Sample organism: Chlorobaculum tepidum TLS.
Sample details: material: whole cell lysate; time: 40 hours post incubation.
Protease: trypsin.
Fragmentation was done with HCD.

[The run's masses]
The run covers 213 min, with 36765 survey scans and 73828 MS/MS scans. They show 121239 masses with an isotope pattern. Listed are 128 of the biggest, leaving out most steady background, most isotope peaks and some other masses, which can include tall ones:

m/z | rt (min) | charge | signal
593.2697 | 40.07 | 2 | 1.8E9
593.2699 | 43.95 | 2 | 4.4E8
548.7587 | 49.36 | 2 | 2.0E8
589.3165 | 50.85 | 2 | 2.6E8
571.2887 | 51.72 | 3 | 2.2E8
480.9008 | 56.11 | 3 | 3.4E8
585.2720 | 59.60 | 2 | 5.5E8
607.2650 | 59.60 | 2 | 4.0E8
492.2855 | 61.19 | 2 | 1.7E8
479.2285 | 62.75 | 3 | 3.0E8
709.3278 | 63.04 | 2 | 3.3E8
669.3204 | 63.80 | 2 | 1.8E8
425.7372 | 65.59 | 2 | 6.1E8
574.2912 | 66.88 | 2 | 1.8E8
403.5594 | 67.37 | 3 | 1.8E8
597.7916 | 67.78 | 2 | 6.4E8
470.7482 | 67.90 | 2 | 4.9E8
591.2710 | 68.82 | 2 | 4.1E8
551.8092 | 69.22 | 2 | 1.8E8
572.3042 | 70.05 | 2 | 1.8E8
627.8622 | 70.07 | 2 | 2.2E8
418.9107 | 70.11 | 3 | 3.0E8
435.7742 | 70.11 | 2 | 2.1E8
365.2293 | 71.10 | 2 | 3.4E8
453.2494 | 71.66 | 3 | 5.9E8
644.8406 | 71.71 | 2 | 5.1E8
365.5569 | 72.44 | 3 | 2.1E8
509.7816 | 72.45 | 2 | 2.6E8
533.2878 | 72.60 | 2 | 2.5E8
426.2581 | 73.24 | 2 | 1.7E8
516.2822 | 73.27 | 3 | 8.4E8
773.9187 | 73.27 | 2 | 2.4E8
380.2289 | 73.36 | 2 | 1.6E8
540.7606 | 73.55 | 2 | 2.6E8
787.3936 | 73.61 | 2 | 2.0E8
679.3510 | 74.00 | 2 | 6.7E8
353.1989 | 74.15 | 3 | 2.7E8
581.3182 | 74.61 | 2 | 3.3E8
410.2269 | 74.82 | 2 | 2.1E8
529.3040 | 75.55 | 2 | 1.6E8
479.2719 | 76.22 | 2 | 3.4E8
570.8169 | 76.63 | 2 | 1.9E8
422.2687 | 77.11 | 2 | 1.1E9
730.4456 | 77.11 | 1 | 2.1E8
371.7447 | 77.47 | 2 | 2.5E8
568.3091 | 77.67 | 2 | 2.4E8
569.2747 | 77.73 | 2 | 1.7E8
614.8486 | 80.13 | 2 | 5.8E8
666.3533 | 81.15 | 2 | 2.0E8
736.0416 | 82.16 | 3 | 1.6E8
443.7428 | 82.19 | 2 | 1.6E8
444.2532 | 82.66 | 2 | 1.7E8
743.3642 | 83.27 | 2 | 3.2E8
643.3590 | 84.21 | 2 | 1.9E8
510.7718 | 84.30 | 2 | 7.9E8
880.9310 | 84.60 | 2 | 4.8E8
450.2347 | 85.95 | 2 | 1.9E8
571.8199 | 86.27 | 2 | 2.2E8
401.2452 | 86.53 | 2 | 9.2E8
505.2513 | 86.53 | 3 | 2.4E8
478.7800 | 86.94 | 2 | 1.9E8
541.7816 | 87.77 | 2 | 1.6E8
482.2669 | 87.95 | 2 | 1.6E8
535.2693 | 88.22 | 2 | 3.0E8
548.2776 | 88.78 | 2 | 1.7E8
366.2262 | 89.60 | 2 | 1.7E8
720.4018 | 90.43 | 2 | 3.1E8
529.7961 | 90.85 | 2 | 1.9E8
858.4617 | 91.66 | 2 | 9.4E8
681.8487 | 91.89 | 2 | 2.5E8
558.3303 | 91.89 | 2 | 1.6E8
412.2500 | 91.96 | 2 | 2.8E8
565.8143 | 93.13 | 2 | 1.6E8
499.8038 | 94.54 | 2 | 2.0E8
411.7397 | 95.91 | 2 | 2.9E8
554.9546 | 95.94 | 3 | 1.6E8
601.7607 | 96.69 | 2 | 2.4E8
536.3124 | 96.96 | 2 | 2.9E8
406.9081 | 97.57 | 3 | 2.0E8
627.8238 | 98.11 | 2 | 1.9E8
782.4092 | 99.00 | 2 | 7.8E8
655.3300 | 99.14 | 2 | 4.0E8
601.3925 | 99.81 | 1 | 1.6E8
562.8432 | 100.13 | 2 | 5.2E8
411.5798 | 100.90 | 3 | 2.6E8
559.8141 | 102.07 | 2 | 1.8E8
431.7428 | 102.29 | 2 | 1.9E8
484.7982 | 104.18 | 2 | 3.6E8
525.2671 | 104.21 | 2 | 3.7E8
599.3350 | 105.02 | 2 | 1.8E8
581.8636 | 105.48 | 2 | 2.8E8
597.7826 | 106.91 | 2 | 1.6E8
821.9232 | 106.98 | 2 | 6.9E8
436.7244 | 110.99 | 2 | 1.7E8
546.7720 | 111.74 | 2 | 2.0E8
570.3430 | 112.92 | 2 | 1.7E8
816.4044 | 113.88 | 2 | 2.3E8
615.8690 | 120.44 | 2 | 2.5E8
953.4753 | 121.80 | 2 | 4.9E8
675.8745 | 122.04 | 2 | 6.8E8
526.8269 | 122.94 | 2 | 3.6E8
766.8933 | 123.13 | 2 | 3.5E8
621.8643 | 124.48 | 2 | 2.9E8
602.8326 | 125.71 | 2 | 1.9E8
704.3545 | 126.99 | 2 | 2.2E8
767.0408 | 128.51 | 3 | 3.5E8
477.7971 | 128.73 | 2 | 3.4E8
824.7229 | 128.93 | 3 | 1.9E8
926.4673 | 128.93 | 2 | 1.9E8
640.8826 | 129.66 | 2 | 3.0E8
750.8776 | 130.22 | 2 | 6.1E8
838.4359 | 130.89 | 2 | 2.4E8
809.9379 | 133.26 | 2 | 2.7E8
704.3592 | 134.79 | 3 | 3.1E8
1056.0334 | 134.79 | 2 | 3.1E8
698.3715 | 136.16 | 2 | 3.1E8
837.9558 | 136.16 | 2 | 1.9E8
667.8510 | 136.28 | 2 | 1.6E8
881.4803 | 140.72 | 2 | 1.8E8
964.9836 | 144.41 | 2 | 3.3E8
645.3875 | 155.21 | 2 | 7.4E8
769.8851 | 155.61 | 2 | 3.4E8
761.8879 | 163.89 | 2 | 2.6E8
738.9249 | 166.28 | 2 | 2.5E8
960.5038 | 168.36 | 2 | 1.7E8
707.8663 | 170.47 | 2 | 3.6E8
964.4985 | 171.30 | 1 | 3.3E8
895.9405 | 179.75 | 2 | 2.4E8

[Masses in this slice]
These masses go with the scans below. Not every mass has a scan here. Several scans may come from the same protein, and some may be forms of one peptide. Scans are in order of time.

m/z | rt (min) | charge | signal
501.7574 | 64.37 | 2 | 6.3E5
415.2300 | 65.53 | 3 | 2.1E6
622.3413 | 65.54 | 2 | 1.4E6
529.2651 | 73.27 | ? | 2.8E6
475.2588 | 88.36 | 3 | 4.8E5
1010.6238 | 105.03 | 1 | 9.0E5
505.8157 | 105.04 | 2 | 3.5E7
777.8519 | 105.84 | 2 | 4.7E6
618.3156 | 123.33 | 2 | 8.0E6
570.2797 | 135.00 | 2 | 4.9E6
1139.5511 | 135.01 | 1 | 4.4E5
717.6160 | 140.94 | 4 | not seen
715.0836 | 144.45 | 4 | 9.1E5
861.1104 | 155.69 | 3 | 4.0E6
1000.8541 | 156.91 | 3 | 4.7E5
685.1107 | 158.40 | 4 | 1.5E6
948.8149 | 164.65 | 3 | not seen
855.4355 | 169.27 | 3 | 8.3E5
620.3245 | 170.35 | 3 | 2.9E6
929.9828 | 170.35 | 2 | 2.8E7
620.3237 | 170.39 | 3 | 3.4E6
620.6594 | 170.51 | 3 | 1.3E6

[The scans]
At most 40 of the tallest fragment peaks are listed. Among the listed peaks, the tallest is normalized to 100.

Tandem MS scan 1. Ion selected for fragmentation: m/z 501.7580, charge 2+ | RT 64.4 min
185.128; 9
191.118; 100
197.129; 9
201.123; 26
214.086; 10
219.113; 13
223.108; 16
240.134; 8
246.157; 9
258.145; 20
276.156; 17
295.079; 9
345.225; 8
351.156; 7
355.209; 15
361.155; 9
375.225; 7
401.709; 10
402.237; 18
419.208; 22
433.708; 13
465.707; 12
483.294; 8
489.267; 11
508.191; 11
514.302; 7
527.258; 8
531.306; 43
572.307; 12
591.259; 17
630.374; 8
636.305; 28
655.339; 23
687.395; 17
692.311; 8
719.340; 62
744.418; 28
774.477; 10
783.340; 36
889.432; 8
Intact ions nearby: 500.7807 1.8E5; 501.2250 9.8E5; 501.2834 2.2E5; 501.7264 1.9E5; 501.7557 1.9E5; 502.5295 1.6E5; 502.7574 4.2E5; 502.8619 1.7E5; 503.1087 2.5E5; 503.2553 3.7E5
Proposed peptide: SGNGGVWVAR (confidence 0.99)
Protein: Penicillin-binding protein 1 (ponA, Q8KFZ4)
Ion assignments: {"y2": 246.16, "y3": 345.23, "y4": 531.31, "y5": 630.37, "y6": 687.40, "y7": 744.42}
Probably mixed in: AFM[Oxidation]M[Oxidation]NVEK, charge 2, m/z 501.23; its peaks: b2 219.11, y2 276.16, y3 375.23, y4 489.27, y5 636.31, y6 783.34

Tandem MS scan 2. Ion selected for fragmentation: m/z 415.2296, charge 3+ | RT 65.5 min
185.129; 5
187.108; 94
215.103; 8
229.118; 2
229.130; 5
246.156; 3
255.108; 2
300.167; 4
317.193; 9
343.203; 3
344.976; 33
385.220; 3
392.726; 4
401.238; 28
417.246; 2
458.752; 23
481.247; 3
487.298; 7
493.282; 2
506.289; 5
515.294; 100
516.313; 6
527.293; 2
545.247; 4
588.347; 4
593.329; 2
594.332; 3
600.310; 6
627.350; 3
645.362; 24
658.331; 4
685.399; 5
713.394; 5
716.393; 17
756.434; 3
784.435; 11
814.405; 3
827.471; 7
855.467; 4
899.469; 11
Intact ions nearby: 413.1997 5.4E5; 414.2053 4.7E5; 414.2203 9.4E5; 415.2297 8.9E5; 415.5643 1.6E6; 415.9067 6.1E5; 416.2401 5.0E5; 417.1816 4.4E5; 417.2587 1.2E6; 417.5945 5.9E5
Proposed peptide: DVIDRGTGIAAR (confidence 0.99)
Protein: Penicillin-binding protein 1 (ponA, Q8KFZ4)
Ion assignments: {"int IA": 185.13, "a2": 187.11, "b2": 215.10, "int ID": 229.12, "y2-NH3": 229.13, "y2": 246.16, "y3-NH3": 300.17, "y3": 317.19, "int IDR": 385.22, "y8-NH3 2+": 392.73, "y8 2+": 401.24, "y9 2+": 458.75, "y5": 487.30, "y10-H2O 2+": 506.29, "y10 2+": 515.29, "y6": 588.35, "y7": 645.36, "y8-NH3": 784.44, "b8": 814.41, "y9-NH3": 899.47}

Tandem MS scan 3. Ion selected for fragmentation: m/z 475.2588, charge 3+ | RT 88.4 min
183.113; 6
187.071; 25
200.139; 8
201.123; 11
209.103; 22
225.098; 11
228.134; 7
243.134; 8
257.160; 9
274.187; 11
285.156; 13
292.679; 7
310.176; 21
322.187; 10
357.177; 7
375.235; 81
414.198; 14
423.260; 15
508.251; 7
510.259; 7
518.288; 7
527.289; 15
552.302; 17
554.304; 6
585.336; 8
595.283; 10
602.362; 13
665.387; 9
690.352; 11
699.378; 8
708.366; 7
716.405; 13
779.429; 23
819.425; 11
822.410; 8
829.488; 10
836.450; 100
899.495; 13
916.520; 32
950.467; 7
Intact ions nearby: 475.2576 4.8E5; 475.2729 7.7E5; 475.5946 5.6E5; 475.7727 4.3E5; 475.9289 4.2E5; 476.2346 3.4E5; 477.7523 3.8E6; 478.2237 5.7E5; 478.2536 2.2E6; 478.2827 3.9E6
Proposed peptide: DALAHSLNQVTVR (confidence 0.99)
Protein: Penicillin-binding protein 1 (ponA, Q8KFZ4)
Ion assignments: {"int SL-H2O": 183.11, "b2": 187.07, "int LN-CO": 200.14, "int SL": 201.12, "int AH": 209.10, "int HS": 225.10, "int LN": 228.13, "y2-NH3": 257.16, "y2": 274.19, "y5-H2O 2+": 292.68, "int LAH": 322.19, "y3": 375.24, "b5": 508.25, "y9-H2O 2+": 518.29, "y9 2+": 527.29, "y10-NH3 2+": 554.30, "y5-NH3": 585.34, "b6": 595.28, "y5": 602.36, "b7-H2O": 690.35, "y6-NH3": 699.38, "b7": 708.37, "y6": 716.41, "b8": 822.41, "y7": 829.49, "y8-NH3": 899.50, "y8": 916.52, "b9": 950.47}

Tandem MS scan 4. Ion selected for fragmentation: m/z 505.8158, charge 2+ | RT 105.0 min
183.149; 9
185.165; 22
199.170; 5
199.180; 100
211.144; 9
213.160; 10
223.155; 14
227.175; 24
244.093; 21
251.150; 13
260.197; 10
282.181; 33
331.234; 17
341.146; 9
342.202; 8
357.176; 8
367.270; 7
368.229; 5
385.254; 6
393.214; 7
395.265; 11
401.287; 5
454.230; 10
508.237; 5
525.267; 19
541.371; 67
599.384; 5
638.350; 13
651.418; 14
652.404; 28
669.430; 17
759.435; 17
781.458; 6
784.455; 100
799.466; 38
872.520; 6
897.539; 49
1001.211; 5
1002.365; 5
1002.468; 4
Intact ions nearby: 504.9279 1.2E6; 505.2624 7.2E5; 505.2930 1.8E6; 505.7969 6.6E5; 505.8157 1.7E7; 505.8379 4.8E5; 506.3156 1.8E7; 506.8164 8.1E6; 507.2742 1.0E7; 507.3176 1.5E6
Proposed peptide: ILDQPLALK (confidence 0.99)
Protein: Penicillin-binding protein 1 (ponA, Q8KFZ4)
Ion assignments: {"int PL-CO": 183.15, "a2": 199.18, "int PL": 211.14, "b2": 227.18, "int DQ": 244.09, "y2": 260.20, "int PLA": 282.18, "y3": 331.23, "int DQP": 341.15, "b3": 342.20, "int LDQ": 357.18, "int PLAL": 395.27, "int LDQP": 454.23, "y5": 541.37, "y6-NH3": 652.40, "y6": 669.43, "y7": 784.46, "y8": 897.54}

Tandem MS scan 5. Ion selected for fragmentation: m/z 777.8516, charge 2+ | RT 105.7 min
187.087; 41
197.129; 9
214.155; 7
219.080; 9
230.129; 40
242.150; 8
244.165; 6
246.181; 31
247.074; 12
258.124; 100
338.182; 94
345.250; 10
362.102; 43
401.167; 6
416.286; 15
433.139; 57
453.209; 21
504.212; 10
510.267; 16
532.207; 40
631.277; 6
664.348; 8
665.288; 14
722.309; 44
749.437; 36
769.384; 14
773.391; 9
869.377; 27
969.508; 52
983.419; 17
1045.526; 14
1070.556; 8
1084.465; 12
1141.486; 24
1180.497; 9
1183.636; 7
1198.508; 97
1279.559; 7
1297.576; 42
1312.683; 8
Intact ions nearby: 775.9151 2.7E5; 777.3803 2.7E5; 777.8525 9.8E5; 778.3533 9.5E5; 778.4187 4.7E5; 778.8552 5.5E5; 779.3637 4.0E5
Proposed peptide: AWVGGTNFGPDDYR (confidence 0.99)
Protein: Penicillin-binding protein 1 (ponA, Q8KFZ4)
Ion assignments: {"a2": 230.13, "b2": 258.12, "y2": 338.18, "y3": 453.21, "y5": 665.29, "y6": 722.31, "y7": 869.38, "y8": 983.42, "y9": 1084.47, "y10": 1141.49, "y11-H2O": 1180.50, "y11": 1198.51, "y12-H2O": 1279.56, "y12": 1297.58}

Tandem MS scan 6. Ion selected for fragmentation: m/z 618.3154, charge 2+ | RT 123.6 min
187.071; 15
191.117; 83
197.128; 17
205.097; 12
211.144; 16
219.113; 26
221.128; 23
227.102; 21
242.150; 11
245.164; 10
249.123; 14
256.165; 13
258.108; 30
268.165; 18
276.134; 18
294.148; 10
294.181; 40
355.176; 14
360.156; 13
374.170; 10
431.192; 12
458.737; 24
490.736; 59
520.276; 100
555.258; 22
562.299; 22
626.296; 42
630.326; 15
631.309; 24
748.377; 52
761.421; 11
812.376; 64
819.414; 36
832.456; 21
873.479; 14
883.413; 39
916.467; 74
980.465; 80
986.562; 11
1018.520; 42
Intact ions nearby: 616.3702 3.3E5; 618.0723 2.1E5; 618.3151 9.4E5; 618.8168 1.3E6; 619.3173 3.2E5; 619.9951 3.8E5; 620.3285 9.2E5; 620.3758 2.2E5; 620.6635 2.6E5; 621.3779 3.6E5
Proposed peptide: AALPAWANFM[Oxidation]K (confidence 0.99)
Protein: Penicillin-binding protein 1 (ponA, Q8KFZ4)
Ion assignments: {"b3": 256.17, "y2": 294.15, "int PAW": 355.18, "y8-CH4SO 2+": 458.74, "y8 2+": 490.74, "y4": 555.26, "y5-CH4SO": 562.30, "y5": 626.30, "y6-CH4SO": 748.38, "y6": 812.38, "y7-CH4SO": 819.41, "y7": 883.41, "y8-CH4SO": 916.47, "y8": 980.47}

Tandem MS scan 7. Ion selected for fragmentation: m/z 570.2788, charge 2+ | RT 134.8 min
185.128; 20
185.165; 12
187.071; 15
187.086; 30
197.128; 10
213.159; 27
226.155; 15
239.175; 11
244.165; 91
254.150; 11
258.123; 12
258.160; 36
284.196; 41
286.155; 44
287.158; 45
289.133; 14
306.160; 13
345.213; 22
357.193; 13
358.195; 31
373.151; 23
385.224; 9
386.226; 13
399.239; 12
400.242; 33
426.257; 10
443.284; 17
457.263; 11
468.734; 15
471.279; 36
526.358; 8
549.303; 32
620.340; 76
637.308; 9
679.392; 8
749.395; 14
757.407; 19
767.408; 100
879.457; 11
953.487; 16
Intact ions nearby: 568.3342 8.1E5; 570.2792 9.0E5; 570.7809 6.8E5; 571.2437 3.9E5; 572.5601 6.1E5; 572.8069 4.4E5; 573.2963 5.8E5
Proposed peptide: DAWFAGFTPK (confidence 0.99)
Protein: Penicillin-binding protein 1 (ponA, Q8KFZ4)
Ion assignments: {"b2": 187.07, "y2-H2O": 226.16, "y2": 244.17, "int AW": 258.12, "y3": 345.21, "b3": 373.15, "y8-NH3 2+": 468.73, "y5": 549.30, "y6": 620.34, "y7-H2O": 749.40, "y7": 767.41, "y8": 953.49}

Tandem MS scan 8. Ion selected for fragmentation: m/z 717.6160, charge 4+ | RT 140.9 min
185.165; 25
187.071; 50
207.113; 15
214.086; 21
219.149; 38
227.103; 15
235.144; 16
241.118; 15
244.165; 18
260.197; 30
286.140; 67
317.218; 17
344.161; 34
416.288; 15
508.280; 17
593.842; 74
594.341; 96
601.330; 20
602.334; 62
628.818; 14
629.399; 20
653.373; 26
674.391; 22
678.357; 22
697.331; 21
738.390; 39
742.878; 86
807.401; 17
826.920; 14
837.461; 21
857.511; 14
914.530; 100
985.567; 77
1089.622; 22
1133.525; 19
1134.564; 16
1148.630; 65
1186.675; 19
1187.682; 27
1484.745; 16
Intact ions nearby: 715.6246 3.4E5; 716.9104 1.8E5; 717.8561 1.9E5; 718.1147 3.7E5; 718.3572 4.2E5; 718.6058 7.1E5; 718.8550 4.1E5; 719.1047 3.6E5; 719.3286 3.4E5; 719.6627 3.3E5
Proposed peptide: VIAEHQPSSHLGLDPATNYVMVTM[Oxidation]LK (confidence 0.85)
Protein: Penicillin-binding protein 1 (ponA, Q8KFZ4)
Ion assignments: {"a2": 185.17, "y2": 260.20, "y4": 508.28, "b12 2+": 628.82, "y6-CH4SO": 674.39, "b6": 678.36, "y6": 738.39, "b14 2+": 742.88, "b16 2+": 826.92, "y7": 837.46, "b14": 1484.75}
Probably mixed in: DAVYAGDIAAAVGLK, charge 2, m/z 717.39; its peaks: b2 187.07, b3 286.14, y3 317.22, y4 416.29, y7 629.40, y9 857.51, y10 914.53, y11 985.57, y12 1148.63

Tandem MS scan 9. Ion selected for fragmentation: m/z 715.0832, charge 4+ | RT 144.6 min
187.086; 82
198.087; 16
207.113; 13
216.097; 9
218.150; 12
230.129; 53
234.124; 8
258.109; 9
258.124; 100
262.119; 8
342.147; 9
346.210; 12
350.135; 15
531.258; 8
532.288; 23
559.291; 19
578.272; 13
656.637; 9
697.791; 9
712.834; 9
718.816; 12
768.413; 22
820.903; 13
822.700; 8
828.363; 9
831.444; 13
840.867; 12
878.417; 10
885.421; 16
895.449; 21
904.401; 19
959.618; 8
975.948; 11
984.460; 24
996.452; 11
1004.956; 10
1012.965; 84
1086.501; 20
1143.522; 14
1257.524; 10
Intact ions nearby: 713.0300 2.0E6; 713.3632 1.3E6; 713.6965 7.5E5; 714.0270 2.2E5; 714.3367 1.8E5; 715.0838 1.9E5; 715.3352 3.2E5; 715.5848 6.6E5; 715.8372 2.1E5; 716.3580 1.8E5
Proposed peptide: AWVGGTNFGPDDYRYQFDHVWQAK (confidence 0.99)
Protein: Penicillin-binding protein 1 (ponA, Q8KFZ4)
Ion assignments: {"int TN-H2O": 198.09, "int TN": 216.10, "y2": 218.15, "a2": 230.13, "int NF-CO": 234.12, "b2": 258.12, "int NF": 262.12, "y3": 346.21, "y4": 532.29, "y15 3+": 656.64, "y6": 768.41, "y12 2+": 820.90, "y13 2+": 878.42, "b23 3+": 904.40, "y15-NH3 2+": 975.95, "y15 2+": 984.46, "y16 2+": 1012.97, "y17 2+": 1086.50, "y18 2+": 1143.52}

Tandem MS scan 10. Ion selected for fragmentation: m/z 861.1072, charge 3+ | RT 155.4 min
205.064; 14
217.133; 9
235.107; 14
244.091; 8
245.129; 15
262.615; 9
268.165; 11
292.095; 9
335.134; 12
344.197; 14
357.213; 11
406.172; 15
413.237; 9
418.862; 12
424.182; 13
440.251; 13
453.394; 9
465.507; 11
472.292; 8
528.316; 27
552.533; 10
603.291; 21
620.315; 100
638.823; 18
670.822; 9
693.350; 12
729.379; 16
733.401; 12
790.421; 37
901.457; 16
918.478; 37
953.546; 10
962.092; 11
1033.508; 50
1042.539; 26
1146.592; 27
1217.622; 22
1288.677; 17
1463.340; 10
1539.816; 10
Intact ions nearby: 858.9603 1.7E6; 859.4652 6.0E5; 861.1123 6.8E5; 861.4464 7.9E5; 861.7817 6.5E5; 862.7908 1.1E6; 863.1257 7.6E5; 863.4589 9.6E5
Proposed peptide: QPGSAFKPFVYAAAIDQGIPANYR (confidence 0.90)
Protein: Penicillin-binding protein 1 (ponA, Q8KFZ4)
Ion assignments: {"int PF-CO": 217.13, "int YA": 235.11, "int DQ": 244.09, "int PF": 245.13, "int GIP": 268.17, "int PFV": 344.20, "b5-NH3": 424.18, "int KPFV": 472.29, "y5-NH3": 603.29, "y5": 620.32, "b12-NH3 2+": 638.82, "y6": 733.40, "y7": 790.42, "y8-NH3": 901.46, "y8": 918.48, "y9": 1033.51, "b10-NH3": 1042.54, "y10": 1146.59, "y11": 1217.62, "y12": 1288.68}

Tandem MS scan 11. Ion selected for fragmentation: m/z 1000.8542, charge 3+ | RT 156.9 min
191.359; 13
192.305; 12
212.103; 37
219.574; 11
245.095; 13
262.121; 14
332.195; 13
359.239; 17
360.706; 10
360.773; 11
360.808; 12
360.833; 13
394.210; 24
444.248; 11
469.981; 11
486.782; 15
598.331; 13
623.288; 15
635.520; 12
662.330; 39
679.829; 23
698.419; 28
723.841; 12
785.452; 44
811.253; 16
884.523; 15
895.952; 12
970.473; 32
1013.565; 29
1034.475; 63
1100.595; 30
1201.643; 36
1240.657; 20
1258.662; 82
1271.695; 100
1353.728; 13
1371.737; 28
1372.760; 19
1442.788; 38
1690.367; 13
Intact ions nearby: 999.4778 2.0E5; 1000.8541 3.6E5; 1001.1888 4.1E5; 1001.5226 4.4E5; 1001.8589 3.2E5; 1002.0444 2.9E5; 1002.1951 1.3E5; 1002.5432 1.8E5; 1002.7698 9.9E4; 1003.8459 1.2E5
Proposed peptide: RM[Oxidation]GITSPM[Oxidation]QPNLSIALGTSEVSPLELAR (confidence 0.99)
Protein: Penicillin-binding protein 1 (ponA, Q8KFZ4)
Ion assignments: {"int PN": 212.10, "int PM[Oxidation]": 245.10, "y3": 359.24, "b6-CH4SO": 598.33, "b11 2+": 623.29, "b6": 662.33, "b12 2+": 679.83, "y6": 698.42, "y7": 785.45, "y8": 884.52, "b9-CH4SO": 970.47, "y9": 1013.57, "b9": 1034.48, "y10": 1100.60, "y11": 1201.64, "y12-H2O": 1240.66, "y12": 1258.66, "y13-H2O": 1353.73, "y13": 1371.74, "y14": 1442.79}

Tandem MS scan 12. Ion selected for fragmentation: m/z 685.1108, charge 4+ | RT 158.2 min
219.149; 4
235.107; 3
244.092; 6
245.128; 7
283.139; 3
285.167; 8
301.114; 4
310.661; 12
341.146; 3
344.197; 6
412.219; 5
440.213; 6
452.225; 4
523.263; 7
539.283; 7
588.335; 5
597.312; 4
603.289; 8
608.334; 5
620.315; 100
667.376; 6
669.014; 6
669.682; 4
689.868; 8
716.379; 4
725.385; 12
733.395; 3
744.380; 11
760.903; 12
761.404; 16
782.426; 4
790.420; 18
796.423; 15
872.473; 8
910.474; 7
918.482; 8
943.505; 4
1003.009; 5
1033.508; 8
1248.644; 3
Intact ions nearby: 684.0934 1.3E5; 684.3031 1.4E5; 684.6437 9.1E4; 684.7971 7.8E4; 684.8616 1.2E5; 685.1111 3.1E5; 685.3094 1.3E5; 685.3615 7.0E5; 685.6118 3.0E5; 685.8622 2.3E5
Relative to scan 10, the neutral mass is about 156.11 Da heavier. The peaks in common include that scan's y5, y6, y7, y8 and y9.
Proposed peptide: RQPGSAFKPFVYAAAIDQGIPANYR (confidence 0.99)
Protein: Penicillin-binding protein 1 (ponA, Q8KFZ4)
Ion assignments: {"int YA": 235.11, "int DQ": 244.09, "int PF": 245.13, "int QPG": 283.14, "b2": 285.17, "int DQG": 301.11, "y5 2+": 310.66, "int PFV": 344.20, "y3": 452.23, "y4": 523.26, "b6": 597.31, "y5-NH3": 603.29, "b11 2+": 608.33, "y5": 620.32, "b19 3+": 669.01, "b12 2+": 689.87, "y6-NH3": 716.38, "b13 2+": 725.39, "y6": 733.40, "b7": 744.38, "b14 2+": 760.90, "b14 2+ iso1": 761.40, "y7": 790.42, "b15 2+": 796.42, "b8": 872.47, "b17 2+": 910.47, "y8": 918.48, "b19 2+": 1003.01, "y9": 1033.51}

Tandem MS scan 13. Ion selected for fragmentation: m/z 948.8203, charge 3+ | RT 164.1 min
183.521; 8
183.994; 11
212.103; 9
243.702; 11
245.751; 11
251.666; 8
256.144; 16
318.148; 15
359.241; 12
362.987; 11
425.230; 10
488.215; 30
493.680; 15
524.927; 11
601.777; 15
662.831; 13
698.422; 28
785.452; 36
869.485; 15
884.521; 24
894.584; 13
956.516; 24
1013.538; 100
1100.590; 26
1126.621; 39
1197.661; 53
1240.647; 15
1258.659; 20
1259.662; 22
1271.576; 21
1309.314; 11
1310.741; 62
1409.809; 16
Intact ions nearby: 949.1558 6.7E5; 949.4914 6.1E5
Relative to scan 11, this peptide measures about 156.10 Da lighter. The peaks in common include scan 11's y3, y6, y7, y8, y10 and y12.
Proposed peptide: M[Oxidation]GITSPM[Oxidation]QPNLSIALGTSEVSPLELAR (confidence 0.90)
Protein: Penicillin-binding protein 1 (ponA, Q8KFZ4)
Ion assignments: {"b3": 318.15, "y3": 359.24, "b5-H2O": 488.22, "y6": 698.42, "y7": 785.45, "y17-H2O 2+": 869.49, "y8": 884.52, "y10": 1100.59, "y12-H2O": 1240.65, "y12": 1258.66, "y12 iso1": 1259.66, "b12-H2O": 1271.58}

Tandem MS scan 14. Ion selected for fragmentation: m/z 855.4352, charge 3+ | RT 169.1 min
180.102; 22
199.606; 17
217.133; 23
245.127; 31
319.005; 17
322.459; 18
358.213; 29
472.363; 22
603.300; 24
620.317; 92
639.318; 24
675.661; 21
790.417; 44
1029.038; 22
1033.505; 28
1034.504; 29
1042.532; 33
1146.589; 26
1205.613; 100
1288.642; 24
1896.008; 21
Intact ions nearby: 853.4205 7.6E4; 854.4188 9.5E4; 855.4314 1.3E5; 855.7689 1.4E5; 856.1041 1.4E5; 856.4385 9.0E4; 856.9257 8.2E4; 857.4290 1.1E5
Relative to scan 10, the neutral mass is about 17.02 Da lighter. The peaks in common include scan 10's y5, y7, y9 and y10.
Proposed peptide: [Gln->pyro-Glu]-QPGSAFKPFVYAAAIDQGIPANYR (confidence 0.90)
Protein: Penicillin-binding protein 1 (ponA, Q8KFZ4)
Ion assignments: {"int PF-CO": 217.13, "int PF": 245.13, "b11 2+": 603.30, "y5": 620.32, "y7": 790.42, "y9": 1033.51, "y9 iso1": 1034.50, "b10": 1042.53, "y10": 1146.59, "b11": 1205.61}

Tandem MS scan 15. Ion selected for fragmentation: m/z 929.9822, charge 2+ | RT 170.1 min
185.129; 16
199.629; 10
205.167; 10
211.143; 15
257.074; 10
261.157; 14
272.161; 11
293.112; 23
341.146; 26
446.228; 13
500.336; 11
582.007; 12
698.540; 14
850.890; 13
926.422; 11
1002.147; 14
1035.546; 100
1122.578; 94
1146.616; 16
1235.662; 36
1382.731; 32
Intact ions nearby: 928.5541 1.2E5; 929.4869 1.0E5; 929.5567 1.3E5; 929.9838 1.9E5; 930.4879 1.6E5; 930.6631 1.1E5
Proposed peptide: LAYEFLSPSEIISYAR (confidence 0.90)
Protein: Penicillin-binding protein 1 (ponA, Q8KFZ4)
Ion assignments: {"b2": 185.13, "int YE": 293.11, "y9": 1035.55, "y10": 1122.58, "y11": 1235.66, "y12": 1382.73}

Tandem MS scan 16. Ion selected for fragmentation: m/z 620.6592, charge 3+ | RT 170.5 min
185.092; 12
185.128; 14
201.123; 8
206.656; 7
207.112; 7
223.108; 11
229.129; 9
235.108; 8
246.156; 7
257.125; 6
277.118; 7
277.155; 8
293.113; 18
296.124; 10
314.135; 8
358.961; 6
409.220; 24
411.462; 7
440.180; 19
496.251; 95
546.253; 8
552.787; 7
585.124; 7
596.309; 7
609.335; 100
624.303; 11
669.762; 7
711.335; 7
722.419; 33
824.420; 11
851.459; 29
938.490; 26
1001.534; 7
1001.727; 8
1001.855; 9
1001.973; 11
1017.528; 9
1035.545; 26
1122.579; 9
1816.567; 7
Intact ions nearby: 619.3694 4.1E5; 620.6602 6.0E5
Proposed peptide: LAYEFLSPSEIISYAR isolated at M+1 (confidence 0.99)
Protein: Penicillin-binding protein 1 (ponA, Q8KFZ4)
Ion assignments: {"int SP": 185.09, "b2": 185.13, "int LS": 201.12, "int AY-CO": 207.11, "y2-NH3": 229.13, "int AY": 235.11, "y2": 246.16, "int EF": 277.12, "int YE": 293.11, "int PSE-H2O": 296.12, "int PSE": 314.14, "y3": 409.22, "int YEF": 440.18, "y4": 496.25, "y10-H2O 2+": 552.79, "a5": 596.31, "y5": 609.34, "b5": 624.30, "y6": 722.42, "b7": 824.42, "y7": 851.46, "y8": 938.49, "y9-H2O": 1017.53, "y9": 1035.55, "y10": 1122.58}

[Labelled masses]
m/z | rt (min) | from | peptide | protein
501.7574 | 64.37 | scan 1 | SGNGGVWVAR | ponA
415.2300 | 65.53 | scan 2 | DVIDRGTGIAAR | ponA
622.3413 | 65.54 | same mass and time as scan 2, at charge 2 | DVIDRGTGIAAR | ponA
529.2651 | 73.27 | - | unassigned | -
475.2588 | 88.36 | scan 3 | DALAHSLNQVTVR | ponA
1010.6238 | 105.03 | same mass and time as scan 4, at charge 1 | ILDQPLALK | ponA
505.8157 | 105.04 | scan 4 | ILDQPLALK | ponA
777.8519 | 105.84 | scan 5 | AWVGGTNFGPDDYR | ponA
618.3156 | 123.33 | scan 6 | AALPAWANFM[Oxidation]K | ponA
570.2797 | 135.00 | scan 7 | DAWFAGFTPK | ponA
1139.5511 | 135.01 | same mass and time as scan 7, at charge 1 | DAWFAGFTPK | ponA
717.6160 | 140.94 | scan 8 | VIAEHQPSSHLGLDPATNYVMVTM[Oxidation]LK | ponA
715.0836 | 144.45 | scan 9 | AWVGGTNFGPDDYRYQFDHVWQAK | ponA
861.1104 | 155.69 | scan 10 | QPGSAFKPFVYAAAIDQGIPANYR | ponA
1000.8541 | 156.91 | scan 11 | RM[Oxidation]GITSPM[Oxidation]QPNLSIALGTSEVSPLELAR | ponA
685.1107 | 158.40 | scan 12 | RQPGSAFKPFVYAAAIDQGIPANYR | ponA
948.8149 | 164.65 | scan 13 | M[Oxidation]GITSPM[Oxidation]QPNLSIALGTSEVSPLELAR | ponA
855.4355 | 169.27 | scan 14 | [Gln->pyro-Glu]-QPGSAFKPFVYAAAIDQGIPANYR | ponA
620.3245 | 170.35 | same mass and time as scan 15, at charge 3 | LAYEFLSPSEIISYAR | ponA
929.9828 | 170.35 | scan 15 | LAYEFLSPSEIISYAR | ponA
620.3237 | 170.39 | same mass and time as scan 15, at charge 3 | LAYEFLSPSEIISYAR | ponA
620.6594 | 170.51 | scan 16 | LAYEFLSPSEIISYAR isolated at M+1 | ponA

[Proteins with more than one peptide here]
- Scans 1, 2, 3, 4, 5, 6, 7, 8, 9, 10, 11, 12, 13, 14, 15 and 16: 14 peptides of Penicillin-binding protein 1 (ponA, Q8KFZ4). These scans cover residues 389-456, 470-526, 553-590, 611-620 and 647-657 of its 763 residues.